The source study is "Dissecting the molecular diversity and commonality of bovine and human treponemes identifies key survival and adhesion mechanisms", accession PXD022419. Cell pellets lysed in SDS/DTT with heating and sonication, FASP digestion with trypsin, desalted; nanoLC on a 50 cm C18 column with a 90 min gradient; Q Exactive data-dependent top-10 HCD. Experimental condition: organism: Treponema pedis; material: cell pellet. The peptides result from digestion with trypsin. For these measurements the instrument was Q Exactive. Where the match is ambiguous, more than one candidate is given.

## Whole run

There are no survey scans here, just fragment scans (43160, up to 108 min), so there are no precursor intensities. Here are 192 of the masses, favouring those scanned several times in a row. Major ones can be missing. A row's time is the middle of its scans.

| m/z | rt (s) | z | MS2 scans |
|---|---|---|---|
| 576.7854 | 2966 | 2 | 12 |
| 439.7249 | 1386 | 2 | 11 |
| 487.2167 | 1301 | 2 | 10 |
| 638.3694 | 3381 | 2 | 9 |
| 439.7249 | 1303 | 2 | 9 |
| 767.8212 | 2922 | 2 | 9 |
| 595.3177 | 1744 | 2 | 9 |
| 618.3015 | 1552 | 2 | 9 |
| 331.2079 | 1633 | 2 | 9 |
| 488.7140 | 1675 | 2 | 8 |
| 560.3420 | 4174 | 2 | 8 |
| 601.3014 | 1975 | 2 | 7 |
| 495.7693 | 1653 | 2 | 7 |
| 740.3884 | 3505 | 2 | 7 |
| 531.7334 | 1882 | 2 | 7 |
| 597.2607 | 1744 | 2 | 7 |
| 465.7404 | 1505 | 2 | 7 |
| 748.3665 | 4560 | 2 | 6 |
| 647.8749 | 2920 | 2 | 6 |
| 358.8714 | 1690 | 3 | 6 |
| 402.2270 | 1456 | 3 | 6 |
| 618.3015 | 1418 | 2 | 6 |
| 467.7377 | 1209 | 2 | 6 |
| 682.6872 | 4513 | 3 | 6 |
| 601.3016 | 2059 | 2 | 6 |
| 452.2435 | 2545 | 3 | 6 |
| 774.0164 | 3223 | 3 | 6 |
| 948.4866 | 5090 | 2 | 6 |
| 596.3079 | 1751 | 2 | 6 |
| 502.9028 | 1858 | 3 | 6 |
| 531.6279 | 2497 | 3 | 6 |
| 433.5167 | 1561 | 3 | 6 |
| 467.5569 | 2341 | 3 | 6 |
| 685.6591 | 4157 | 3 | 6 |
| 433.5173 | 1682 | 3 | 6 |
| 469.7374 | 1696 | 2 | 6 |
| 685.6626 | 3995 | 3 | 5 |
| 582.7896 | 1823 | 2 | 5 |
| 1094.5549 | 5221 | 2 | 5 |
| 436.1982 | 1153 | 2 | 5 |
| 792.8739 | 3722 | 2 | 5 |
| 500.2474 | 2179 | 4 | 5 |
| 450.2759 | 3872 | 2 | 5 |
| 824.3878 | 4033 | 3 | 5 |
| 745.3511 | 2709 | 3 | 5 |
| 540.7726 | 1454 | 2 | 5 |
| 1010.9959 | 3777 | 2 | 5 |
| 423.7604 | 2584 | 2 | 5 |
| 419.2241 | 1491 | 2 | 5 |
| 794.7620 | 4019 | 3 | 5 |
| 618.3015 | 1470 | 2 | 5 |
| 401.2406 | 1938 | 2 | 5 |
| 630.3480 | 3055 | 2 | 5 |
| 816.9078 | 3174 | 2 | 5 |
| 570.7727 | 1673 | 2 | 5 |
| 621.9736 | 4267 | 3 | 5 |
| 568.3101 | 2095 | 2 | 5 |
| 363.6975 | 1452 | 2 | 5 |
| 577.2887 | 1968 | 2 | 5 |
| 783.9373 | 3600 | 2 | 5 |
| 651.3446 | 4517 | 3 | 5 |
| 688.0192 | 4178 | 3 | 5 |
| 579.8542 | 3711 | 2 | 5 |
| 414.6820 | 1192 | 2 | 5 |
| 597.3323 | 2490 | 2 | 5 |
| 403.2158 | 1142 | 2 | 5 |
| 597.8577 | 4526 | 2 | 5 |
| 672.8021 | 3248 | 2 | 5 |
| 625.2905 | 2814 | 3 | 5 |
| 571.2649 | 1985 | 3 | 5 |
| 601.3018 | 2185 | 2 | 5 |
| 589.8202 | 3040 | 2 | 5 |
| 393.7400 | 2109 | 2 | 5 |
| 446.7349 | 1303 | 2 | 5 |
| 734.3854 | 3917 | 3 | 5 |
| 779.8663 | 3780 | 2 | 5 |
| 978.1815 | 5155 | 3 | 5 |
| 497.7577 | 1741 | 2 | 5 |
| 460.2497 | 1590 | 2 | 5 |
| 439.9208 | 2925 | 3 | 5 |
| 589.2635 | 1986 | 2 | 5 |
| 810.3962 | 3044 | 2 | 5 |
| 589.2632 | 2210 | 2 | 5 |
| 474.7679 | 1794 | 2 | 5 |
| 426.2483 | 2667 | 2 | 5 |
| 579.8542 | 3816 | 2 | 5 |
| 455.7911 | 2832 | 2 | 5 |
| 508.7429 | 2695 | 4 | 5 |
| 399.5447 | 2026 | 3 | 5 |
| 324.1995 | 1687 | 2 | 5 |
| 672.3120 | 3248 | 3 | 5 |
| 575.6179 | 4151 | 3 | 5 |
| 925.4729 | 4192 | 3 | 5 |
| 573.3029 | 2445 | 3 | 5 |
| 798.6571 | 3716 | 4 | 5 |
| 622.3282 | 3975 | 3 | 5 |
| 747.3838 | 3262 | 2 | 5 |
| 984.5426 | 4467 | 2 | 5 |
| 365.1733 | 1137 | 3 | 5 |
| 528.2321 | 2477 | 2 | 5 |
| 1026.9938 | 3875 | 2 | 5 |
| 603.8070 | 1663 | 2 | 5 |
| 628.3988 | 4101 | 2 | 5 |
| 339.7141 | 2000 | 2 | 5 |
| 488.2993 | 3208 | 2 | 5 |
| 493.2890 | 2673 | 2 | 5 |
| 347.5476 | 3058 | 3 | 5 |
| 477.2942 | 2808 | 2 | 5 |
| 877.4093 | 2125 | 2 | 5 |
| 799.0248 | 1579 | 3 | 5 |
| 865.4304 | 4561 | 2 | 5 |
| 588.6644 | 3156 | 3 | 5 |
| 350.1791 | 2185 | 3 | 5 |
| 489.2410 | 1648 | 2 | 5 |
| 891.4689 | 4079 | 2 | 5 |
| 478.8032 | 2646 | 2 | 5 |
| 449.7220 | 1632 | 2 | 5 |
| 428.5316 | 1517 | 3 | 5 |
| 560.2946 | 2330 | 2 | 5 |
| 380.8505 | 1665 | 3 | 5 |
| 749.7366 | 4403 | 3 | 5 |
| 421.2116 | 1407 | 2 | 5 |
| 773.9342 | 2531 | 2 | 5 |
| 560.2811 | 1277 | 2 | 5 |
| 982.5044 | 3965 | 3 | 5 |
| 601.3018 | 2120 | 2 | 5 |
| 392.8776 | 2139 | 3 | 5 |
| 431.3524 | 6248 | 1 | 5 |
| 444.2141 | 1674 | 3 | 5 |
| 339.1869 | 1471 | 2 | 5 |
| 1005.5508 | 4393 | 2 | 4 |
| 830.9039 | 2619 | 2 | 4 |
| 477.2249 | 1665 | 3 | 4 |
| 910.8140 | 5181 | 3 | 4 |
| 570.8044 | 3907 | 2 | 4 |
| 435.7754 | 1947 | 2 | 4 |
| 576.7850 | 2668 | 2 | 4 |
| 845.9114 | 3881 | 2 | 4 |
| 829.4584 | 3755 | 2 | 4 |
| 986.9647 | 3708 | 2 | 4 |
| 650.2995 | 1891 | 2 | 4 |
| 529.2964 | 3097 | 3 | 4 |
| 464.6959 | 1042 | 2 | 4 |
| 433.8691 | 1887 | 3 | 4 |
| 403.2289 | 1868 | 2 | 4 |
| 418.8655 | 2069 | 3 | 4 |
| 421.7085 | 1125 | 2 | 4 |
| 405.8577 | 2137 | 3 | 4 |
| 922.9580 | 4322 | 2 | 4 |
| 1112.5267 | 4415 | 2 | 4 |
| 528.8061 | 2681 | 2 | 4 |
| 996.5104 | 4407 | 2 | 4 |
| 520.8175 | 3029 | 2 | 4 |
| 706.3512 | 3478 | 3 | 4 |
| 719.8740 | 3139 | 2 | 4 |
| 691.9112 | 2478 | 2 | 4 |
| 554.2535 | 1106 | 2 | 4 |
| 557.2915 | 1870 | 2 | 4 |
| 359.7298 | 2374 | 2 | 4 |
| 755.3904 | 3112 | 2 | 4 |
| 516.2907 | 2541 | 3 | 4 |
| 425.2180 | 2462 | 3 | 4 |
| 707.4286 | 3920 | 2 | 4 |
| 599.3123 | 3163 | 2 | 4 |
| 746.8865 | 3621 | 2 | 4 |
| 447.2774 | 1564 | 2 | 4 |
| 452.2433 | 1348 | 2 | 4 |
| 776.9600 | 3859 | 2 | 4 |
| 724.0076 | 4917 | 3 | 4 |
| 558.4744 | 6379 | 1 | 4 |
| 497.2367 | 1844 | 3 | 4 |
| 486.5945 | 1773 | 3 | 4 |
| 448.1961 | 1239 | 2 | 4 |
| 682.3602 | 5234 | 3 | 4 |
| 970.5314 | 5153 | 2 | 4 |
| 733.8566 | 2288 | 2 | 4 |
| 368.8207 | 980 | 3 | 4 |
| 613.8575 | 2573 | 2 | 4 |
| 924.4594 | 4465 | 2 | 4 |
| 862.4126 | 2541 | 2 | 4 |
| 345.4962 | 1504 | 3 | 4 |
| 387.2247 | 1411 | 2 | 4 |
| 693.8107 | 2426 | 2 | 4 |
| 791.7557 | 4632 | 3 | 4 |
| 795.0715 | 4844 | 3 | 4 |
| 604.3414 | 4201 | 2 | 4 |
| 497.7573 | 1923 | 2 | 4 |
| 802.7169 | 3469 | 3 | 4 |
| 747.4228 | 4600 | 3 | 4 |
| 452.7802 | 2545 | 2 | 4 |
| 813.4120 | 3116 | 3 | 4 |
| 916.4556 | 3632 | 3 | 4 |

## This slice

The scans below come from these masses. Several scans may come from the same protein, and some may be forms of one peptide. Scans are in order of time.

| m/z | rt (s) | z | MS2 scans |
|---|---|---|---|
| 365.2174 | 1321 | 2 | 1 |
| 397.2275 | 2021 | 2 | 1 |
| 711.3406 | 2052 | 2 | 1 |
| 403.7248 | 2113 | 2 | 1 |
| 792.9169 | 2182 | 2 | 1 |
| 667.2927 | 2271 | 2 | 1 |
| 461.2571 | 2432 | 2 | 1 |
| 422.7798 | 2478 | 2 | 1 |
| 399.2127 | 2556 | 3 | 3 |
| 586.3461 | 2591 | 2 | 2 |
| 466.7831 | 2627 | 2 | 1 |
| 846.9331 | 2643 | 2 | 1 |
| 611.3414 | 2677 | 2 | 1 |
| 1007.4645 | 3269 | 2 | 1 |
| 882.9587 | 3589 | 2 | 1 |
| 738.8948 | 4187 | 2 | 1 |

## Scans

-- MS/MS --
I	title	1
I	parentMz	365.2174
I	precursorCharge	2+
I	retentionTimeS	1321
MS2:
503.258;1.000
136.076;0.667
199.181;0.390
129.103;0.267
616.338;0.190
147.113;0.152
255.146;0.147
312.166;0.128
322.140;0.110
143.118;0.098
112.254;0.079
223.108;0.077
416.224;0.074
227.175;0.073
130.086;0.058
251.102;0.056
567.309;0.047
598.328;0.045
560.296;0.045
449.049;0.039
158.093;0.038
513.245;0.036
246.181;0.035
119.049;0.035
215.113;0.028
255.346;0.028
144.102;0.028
Ranking: no confident match

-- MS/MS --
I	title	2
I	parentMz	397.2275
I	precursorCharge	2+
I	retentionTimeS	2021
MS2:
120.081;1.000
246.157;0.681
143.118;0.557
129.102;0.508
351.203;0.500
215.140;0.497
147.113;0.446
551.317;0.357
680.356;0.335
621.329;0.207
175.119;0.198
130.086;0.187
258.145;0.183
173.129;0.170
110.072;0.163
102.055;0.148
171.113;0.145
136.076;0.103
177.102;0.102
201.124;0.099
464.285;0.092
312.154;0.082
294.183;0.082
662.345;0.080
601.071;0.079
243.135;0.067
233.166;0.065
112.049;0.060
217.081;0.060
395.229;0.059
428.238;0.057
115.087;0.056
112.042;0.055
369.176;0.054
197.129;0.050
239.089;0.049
Ranking:
- IESLGFK | 99%
Source protein: ABC transporter ATP-binding protein (TPE_0623, S6A831, Treponema pedis)
Fragment annotation: 102.055 is imm(E), 120.081 is imm(F), 129.102 is y1-H2O, 130.086 is y1-NH3, 143.118 is int. LG-CO, 147.113 is y1, 171.113 is int. LG, 173.129 is int. SL-CO, 201.124 is int. SL, 215.140 is a2, 217.081 is int. ES, 243.135 is b2, 258.145 is int. SLG, 294.183 is y2, 312.154 is b3-H2O, 351.203 is y3, 464.285 is y4, 551.317 is y5, 662.345 is y6-H2O, 680.356 is y6

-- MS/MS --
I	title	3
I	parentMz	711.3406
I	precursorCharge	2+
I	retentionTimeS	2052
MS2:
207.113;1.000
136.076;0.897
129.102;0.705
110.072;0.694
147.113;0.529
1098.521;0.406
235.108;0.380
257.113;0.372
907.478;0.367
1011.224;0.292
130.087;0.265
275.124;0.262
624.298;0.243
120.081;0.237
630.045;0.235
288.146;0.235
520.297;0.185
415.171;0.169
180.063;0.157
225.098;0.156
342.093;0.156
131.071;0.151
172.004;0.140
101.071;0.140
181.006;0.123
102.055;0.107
Ranking: not identified

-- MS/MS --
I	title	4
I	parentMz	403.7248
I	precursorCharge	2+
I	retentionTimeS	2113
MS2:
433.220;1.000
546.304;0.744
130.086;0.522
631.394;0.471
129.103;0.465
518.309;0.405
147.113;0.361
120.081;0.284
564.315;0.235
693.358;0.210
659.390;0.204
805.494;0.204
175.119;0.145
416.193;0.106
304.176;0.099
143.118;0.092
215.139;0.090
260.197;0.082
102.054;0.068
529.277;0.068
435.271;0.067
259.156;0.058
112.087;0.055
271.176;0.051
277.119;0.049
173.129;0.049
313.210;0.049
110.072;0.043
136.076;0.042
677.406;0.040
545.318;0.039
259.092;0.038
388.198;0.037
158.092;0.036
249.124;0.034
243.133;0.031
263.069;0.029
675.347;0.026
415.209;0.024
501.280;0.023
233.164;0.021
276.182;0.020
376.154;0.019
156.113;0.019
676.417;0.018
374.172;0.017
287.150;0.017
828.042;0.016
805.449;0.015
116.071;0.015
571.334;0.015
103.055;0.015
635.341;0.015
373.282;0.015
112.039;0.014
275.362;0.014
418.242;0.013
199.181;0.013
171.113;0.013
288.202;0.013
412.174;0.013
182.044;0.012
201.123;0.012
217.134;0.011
Ranking: unidentified

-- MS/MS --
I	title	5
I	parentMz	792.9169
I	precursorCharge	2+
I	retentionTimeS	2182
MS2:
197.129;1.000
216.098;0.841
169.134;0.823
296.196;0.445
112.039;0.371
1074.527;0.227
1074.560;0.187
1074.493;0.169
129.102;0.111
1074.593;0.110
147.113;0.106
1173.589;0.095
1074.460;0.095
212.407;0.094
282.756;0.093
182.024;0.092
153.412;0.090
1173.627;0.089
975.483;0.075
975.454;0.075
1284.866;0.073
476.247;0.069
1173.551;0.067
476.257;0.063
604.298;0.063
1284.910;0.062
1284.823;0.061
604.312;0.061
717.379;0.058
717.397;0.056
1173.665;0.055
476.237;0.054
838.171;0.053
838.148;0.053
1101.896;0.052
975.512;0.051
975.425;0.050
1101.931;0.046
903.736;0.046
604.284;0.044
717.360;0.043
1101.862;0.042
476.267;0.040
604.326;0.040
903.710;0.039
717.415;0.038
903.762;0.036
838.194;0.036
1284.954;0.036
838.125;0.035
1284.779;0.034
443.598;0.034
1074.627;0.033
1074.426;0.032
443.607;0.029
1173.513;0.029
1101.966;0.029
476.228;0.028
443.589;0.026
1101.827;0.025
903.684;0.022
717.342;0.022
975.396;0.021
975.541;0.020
Ranking:
- TNPVVVEEIQSNQK | 99%
Source protein: Flagellar biosynthesis protein FlhA (flhA, S5ZZE3, Treponema pedis)
Fragment annotation: 129.102 is y1-H2O, 147.113 is y1, 216.098 is b2, 296.196 is int. PVV, 476.247 is y4, 604.312 is y5, 717.397 is y6, 975.483 is y8, 1074.527 is y9, 1173.627 is y10

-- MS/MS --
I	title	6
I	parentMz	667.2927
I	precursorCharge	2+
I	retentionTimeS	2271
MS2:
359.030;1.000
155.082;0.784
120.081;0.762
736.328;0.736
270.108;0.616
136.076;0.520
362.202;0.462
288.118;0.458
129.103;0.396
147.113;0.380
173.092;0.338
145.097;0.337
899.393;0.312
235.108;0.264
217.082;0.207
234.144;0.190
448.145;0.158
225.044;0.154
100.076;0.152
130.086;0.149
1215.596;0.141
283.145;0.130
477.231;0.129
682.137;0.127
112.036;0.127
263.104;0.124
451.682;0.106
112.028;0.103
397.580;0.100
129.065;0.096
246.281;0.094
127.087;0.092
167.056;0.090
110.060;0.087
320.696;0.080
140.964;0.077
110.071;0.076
Ranking:
- ATDFYGAMDGASK | 99%
Source protein: Flagellar biosynthesis protein FlhA (flhA, S5ZZE3, Treponema pedis)
Fragment annotation: 120.081 is imm(F), 129.065 is int. GA, 129.103 is y1-H2O, 130.086 is y1-NH3, 136.076 is imm(Y), 145.097 is a2, 147.113 is y1, 155.082 is b2-H2O, 173.092 is b2, 217.082 is int. TD, 234.144 is y2, 235.108 is int. DF-CO, 263.104 is int. DF, 270.108 is b3-H2O, 288.118 is b3, 362.202 is y4, 477.231 is y5, 736.328 is y8, 899.393 is y9

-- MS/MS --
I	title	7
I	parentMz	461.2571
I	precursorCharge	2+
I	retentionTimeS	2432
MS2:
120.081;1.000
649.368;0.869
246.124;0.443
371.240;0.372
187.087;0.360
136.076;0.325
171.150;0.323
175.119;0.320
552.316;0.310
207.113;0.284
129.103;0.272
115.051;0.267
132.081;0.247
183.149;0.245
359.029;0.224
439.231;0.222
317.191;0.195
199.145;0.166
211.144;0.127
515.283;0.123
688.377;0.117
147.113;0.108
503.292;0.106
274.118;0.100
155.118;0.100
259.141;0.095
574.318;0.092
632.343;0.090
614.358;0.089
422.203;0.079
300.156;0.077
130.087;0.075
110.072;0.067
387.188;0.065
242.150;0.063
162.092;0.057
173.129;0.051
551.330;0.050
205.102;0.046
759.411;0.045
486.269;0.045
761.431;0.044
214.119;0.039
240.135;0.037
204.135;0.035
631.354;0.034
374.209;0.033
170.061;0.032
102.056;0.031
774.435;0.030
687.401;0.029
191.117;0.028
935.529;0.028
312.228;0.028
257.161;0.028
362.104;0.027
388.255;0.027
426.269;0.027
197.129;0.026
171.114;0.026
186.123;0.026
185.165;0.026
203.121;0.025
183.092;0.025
Ranking:
- FSLGELQK | 99%
Source protein: Flagellar biosynthesis protein FlhA (flhA, S5ZZE3, Treponema pedis)
Fragment annotation: 102.056 is imm(E), 120.081 is imm(F), 129.103 is y1-H2O, 130.087 is y1-NH3, 147.113 is y1, 207.113 is a2, 257.161 is y2-H2O, 388.255 is y3, 574.318 is y5, 687.401 is y6, 774.435 is y7
Further peaks fit a co-eluting peptide: VVIVGGVAGGASVAAR (3+, m/z 461.61): 175.119 is y1, 199.145 is b2, 312.228 is b3, 317.191 is y3, 503.292 is y5, 631.354 is y7, 688.377 is y8, 759.411 is y9

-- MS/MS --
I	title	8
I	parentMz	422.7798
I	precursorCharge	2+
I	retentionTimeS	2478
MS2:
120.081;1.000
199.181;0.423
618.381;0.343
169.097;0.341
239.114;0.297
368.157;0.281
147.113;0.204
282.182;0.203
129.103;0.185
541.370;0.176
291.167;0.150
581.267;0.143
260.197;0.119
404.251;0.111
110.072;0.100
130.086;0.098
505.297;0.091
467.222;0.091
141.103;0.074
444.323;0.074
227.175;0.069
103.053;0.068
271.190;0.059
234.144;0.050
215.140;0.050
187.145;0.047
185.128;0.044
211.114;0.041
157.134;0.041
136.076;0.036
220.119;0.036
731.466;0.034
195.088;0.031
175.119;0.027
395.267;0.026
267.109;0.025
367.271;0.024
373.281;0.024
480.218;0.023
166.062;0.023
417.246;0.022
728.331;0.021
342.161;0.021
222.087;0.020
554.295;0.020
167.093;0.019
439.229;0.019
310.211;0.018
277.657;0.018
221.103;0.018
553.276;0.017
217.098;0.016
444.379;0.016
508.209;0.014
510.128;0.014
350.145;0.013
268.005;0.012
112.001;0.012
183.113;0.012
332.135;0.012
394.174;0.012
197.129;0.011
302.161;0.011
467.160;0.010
Ranking:
- LILTLGSK | 99%
Source protein: Flagellar biosynthesis protein FlhA (flhA, S5ZZE3, Treponema pedis)
Fragment annotation: 129.103 is y1-H2O, 130.086 is y1-NH3, 147.113 is y1, 199.181 is a2, 227.175 is b2, 234.144 is y2, 291.167 is y3, 404.251 is y4, 505.297 is y5, 618.381 is y6, 731.466 is y7
Further peaks fit a co-eluting peptide: THEVNFPAIIK (3+, m/z 423.57): 239.114 is b2, 260.197 is y2, 368.157 is b3, 373.281 is y3, 467.222 is b4, 541.370 is y5, 581.267 is b5, 728.331 is b6

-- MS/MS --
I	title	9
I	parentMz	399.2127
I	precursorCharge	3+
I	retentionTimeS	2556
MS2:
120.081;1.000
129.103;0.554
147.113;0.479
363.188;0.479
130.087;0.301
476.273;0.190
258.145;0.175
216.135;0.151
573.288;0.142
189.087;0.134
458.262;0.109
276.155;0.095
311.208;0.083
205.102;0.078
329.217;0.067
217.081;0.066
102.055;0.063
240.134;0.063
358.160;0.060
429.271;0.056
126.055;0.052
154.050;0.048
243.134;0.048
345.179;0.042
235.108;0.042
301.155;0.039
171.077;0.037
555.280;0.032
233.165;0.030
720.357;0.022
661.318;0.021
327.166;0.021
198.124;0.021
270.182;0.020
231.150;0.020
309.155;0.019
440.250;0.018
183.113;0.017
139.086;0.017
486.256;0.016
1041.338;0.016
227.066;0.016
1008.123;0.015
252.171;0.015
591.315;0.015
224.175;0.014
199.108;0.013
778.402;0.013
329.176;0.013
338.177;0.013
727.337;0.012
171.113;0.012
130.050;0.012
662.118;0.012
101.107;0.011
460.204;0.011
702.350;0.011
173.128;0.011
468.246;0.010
Ranking:
- (+42.01)-DSIKSFSELK | 80%
- (+42.01)-DSIKSFSLEK | 20%
Source protein: Superfamily II DNA/RNA helicase (HNP76_001005, A0A7W8LLS6, Treponema ruminis), if the peptide is right
Fragment annotation under the best match: 101.107 is imm(K), 102.055 is imm(E), 120.081 is imm(F), 129.103 is y1-H2O, 130.050 is a1, 130.087 is y1-NH3, 147.113 is y1, 198.124 is int. KS-H2O, 216.135 is int. KS, 217.081 is a2, 227.066 is b2-H2O, 235.108 is int. SF, 243.134 is int. EL, 311.208 is int. SIK-H2O, 329.217 is int. SIK, 358.160 is b3, 458.262 is y4-H2O, 460.204 is b8-NH3++, 468.246 is b4-H2O, 476.273 is y4, 486.256 is b4, 555.280 is b5-H2O, 573.288 is b5, 702.350 is b6-H2O, 720.357 is b6

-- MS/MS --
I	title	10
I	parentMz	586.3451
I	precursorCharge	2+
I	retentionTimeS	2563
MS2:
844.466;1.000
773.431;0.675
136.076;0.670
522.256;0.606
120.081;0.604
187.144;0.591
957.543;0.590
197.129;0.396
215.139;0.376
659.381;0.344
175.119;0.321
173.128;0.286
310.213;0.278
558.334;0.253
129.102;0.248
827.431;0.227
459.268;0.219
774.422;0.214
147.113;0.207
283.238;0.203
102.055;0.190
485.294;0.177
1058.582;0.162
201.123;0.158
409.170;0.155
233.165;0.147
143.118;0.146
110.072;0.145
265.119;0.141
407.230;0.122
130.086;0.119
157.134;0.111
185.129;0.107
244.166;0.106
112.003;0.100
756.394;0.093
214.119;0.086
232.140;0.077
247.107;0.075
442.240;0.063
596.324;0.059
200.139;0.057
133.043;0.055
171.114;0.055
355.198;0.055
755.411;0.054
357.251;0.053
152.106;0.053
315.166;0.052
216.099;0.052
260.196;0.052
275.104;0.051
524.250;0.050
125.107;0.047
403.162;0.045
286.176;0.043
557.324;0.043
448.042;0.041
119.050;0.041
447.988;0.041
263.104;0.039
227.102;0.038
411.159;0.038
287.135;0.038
Ranking:
- LTLANTVNIGR | 99%
Source protein: Threonine synthase (HMPREF9195_00823, A0AA87TGW9, Treponema medium)
Fragment annotation: 143.118 is int. IG-CO, 157.134 is int. LA-CO, 171.114 is int. IG, 173.128 is int. TV-CO, 175.119 is y1, 185.129 is int. LA, 187.144 is a2, 197.129 is b2-H2O, 201.123 is int. TV, 214.119 is int. VN, 215.139 is b2, 216.099 is int. NT, 232.140 is y2, 286.176 is int. TLA, 287.135 is int. ANT, 310.213 is b3-H2O, 315.166 is int. NTV, 442.240 is y4-NH3, 459.268 is y4, 558.334 is y5, 659.381 is y6, 755.411 is y7-H2O, 756.394 is y7-NH3, 773.431 is y7, 827.431 is y8-NH3, 844.466 is y8, 957.543 is y9, 1058.582 is y10

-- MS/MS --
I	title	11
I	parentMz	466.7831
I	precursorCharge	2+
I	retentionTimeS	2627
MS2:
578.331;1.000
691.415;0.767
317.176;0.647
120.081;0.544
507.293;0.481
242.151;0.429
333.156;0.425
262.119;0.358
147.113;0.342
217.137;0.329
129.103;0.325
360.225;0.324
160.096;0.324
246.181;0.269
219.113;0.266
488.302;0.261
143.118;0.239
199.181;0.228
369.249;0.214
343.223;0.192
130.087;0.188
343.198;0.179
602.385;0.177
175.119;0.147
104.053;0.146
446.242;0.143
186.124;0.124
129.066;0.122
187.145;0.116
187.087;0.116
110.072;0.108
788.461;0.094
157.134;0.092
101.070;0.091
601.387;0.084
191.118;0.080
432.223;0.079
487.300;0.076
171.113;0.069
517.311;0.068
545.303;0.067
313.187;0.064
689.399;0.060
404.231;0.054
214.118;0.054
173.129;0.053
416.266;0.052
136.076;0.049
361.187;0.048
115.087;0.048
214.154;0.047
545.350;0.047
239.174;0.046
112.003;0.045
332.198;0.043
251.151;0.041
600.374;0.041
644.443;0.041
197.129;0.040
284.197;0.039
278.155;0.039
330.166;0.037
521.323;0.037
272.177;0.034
Ranking:
- AGIIAFNVK | 99%
Source protein: Cysteine desulfurase (sufS, A0AAE6M9D0, Treponema phagedenis)
Fragment annotation: 101.070 is a2, 120.081 is imm(F), 129.066 is b2, 129.103 is y1-H2O, 130.087 is y1-NH3, 143.118 is int. GI-CO, 147.113 is y1, 171.113 is int. GI, 186.124 is int. NV-CO, 191.118 is int. AF-CO, 214.118 is int. NV, 214.154 is a3, 219.113 is int. AF, 242.151 is b3, 246.181 is y2, 262.119 is int. FN, 284.197 is int. GII, 332.198 is int. IAF, 333.156 is int. AFN, 343.198 is y3-NH3, 360.225 is y3, 361.187 is int. FNV, 432.223 is int. AFNV, 446.242 is int. IAFN, 507.293 is y4, 578.331 is y5, 691.415 is y6

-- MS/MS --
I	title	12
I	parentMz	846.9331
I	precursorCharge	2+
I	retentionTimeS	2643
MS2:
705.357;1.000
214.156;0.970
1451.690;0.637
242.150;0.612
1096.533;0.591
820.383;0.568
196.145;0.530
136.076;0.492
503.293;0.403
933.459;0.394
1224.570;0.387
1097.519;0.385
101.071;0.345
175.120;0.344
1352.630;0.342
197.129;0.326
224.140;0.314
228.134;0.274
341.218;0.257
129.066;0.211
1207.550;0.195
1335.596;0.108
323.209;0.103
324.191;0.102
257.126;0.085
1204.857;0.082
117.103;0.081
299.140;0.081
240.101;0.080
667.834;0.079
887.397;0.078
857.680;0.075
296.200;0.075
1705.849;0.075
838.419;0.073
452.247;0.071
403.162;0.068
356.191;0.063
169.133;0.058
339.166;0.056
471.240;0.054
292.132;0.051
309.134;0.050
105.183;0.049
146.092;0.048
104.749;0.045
Ranking:
- QIVQQYIDSDNTLR | 99%
Source protein: Flagellar biosynthesis protein FlhA (flhA, S5ZZE3, Treponema pedis)
Fragment annotation: 101.071 is a1, 136.076 is imm(Y), 175.120 is y1, 214.156 is a2, 224.140 is b2-H2O, 228.134 is int. VQ, 242.150 is b2, 257.126 is int. QQ, 292.132 is int. QY, 323.209 is b3-H2O, 324.191 is b3-NH3, 341.218 is b3, 356.191 is int. VQQ, 452.247 is b4-NH3, 503.293 is y4, 667.834 is y11-H2O++, 705.357 is y6, 820.383 is y7, 838.419 is precursor-NH3++, 933.459 is y8, 1096.533 is y9, 1207.550 is y10-NH3, 1224.570 is y10, 1335.596 is y11-NH3, 1352.630 is y11, 1451.690 is y12

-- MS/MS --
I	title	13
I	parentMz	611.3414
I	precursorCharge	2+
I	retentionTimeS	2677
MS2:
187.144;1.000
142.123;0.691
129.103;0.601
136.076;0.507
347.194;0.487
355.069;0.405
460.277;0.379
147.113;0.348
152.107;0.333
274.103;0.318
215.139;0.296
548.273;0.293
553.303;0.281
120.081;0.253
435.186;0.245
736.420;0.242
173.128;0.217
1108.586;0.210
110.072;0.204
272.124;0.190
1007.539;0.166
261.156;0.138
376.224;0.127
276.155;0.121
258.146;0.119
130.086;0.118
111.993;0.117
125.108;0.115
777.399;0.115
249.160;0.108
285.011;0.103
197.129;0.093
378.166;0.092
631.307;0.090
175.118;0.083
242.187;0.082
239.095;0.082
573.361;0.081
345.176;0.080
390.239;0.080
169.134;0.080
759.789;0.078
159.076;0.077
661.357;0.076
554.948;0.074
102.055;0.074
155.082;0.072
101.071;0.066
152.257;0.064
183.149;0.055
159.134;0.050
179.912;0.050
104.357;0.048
Ranking:
- LTGDVYLIAEK | 99%
Source protein: Flagellar biosynthesis protein FlhA (flhA, S5ZZE3, Treponema pedis)
Fragment annotation: 102.055 is imm(E), 129.103 is y1-H2O, 130.086 is y1-NH3, 136.076 is imm(Y), 147.113 is y1, 159.076 is int. TG, 187.144 is a2, 197.129 is b2-H2O, 215.139 is b2, 258.146 is y2-H2O, 272.124 is int. GDV, 274.103 is int. TGD, 276.155 is y2, 347.194 is y3, 376.224 is int. VYL, 378.166 is int. DVY, 390.239 is int. YLI, 435.186 is int. GDVY, 460.277 is y4, 573.361 is y5, 631.307 is b6-H2O, 736.420 is y6, 1007.539 is y9, 1108.586 is y10

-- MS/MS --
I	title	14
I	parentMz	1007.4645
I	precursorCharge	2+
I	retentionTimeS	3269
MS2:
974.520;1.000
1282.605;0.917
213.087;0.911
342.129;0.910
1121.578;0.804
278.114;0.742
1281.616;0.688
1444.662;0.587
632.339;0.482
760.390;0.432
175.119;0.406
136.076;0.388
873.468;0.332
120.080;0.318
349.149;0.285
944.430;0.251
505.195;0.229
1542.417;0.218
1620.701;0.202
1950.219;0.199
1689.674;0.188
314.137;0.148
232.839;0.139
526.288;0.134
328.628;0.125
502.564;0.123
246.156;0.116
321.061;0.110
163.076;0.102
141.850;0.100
Ranking:
- LDPDEYC(+57.02)FTIQGTEVAR | 99%
Source protein: Flagellar biosynthesis protein FlhA (flhA, S5ZZE3, Treponema pedis)
Fragment annotation: 120.080 is imm(F), 136.076 is imm(Y), 175.119 is y1, 213.087 is int. DP, 246.156 is y2, 342.129 is int. PDE, 632.339 is y6, 760.390 is y7, 873.468 is y8, 974.520 is y9, 1121.578 is y10, 1281.616 is y11, 1444.662 is y12

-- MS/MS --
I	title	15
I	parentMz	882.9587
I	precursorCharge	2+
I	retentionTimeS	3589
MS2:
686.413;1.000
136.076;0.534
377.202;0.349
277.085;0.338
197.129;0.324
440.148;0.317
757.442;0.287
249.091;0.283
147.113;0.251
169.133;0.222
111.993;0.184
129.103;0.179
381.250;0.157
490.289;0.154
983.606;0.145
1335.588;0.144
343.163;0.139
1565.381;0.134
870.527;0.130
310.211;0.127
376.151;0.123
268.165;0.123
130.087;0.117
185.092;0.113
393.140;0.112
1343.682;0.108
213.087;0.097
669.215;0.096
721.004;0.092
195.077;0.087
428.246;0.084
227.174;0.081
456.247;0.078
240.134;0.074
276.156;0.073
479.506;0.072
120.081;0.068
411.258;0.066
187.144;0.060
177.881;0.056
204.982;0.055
Ranking:
- M(+15.99)EYNDILIAPVLTEK | 99%
Source protein: Large ribosomal subunit protein uL23 (rplW, S6A263, Treponema pedis)
Fragment annotation: 129.103 is y1-H2O, 130.087 is y1-NH3, 136.076 is imm(Y), 147.113 is y1, 169.133 is int. PV-CO, 197.129 is int. PV, 213.087 is b2-CH4SO, 227.174 is int. IL, 249.091 is a2, 268.165 is int. APV, 276.156 is y2, 277.085 is b2, 310.211 is int. PVL, 343.163 is int. NDI, 376.151 is b3-CH4SO, 377.202 is y3, 381.250 is int. IAPV, 393.140 is int. YND, 411.258 is int. PVLT, 440.148 is b3, 456.247 is int. NDIL, 490.289 is y4, 669.215 is b5, 686.413 is y6, 757.442 is y7, 870.527 is y8, 983.606 is y9

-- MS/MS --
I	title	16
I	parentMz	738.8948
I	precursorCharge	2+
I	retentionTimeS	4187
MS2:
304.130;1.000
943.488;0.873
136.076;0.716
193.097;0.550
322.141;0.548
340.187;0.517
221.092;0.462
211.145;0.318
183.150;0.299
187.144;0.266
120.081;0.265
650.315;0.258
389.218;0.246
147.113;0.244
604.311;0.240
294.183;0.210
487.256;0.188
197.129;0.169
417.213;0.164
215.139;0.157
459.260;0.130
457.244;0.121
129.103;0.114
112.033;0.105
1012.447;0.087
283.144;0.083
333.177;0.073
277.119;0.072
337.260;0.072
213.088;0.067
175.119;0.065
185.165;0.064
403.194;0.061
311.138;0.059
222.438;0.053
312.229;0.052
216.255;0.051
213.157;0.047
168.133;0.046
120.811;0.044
Ranking:
- GYTLVPLEFYFK | 99%
Source protein: SsrA-binding protein (smpB, S5ZVK6, Treponema pedis)
Fragment annotation: 120.081 is imm(F), 129.103 is y1-H2O, 136.076 is imm(Y), 147.113 is y1, 183.150 is int. PL-CO, 187.144 is int. TL-CO, 193.097 is a2, 197.129 is int. VP, 211.145 is int. PL, 215.139 is int. TL, 221.092 is b2, 277.119 is int. EF, 283.144 is int. FY-CO, 294.183 is y2, 304.130 is b3-H2O, 311.138 is int. FY, 322.141 is b3, 340.187 is int. PLE, 417.213 is b4-H2O, 457.244 is y3, 487.256 is int. PLEF, 604.311 is y4, 650.315 is int. PLEFY, 943.488 is y7

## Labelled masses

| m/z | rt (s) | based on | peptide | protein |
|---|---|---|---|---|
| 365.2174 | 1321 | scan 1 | no label | - |
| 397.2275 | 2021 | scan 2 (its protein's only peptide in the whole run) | IESLGFK | ABC transporter ATP-binding protein (S6A831) (rests on one peptide) |
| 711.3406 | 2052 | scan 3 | no label | - |
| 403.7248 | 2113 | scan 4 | no label | - |
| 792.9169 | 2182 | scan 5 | TNPVVVEEIQSNQK | flhA |
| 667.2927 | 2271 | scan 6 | ATDFYGAMDGASK | flhA |
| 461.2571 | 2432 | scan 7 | FSLGELQK | flhA |
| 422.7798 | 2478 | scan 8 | LILTLGSK | flhA |
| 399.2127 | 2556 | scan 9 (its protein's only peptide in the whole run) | (+42.01)-DSIKSFSELK (uncertain) | Superfamily II DNA/RNA helicase (A0A7W8LLS6), if the peptide is right (rests on one peptide) |
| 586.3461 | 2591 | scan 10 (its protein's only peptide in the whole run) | LTLANTVNIGR | Threonine synthase (A0AA87TGW9) (rests on one peptide) |
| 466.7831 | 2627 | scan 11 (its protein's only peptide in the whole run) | AGIIAFNVK | sufS (rests on one peptide) |
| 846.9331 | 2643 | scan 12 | QIVQQYIDSDNTLR | flhA |
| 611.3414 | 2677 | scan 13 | LTGDVYLIAEK | flhA |
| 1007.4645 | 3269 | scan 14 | LDPDEYC(+57.02)FTIQGTEVAR | flhA |
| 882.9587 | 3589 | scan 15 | M(+15.99)EYNDILIAPVLTEK | rplW |
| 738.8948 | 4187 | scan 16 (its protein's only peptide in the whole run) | GYTLVPLEFYFK | smpB (rests on one peptide) |

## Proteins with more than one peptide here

- Scans 5, 6, 7, 8, 12, 13 and 14: 7 peptides of Flagellar biosynthesis protein FlhA (flhA, S5ZZE3, Treponema pedis). These scans cover residues 86-93, 183-195, 410-426, 516-537, 565-575 and 583-596 of its 698 residues.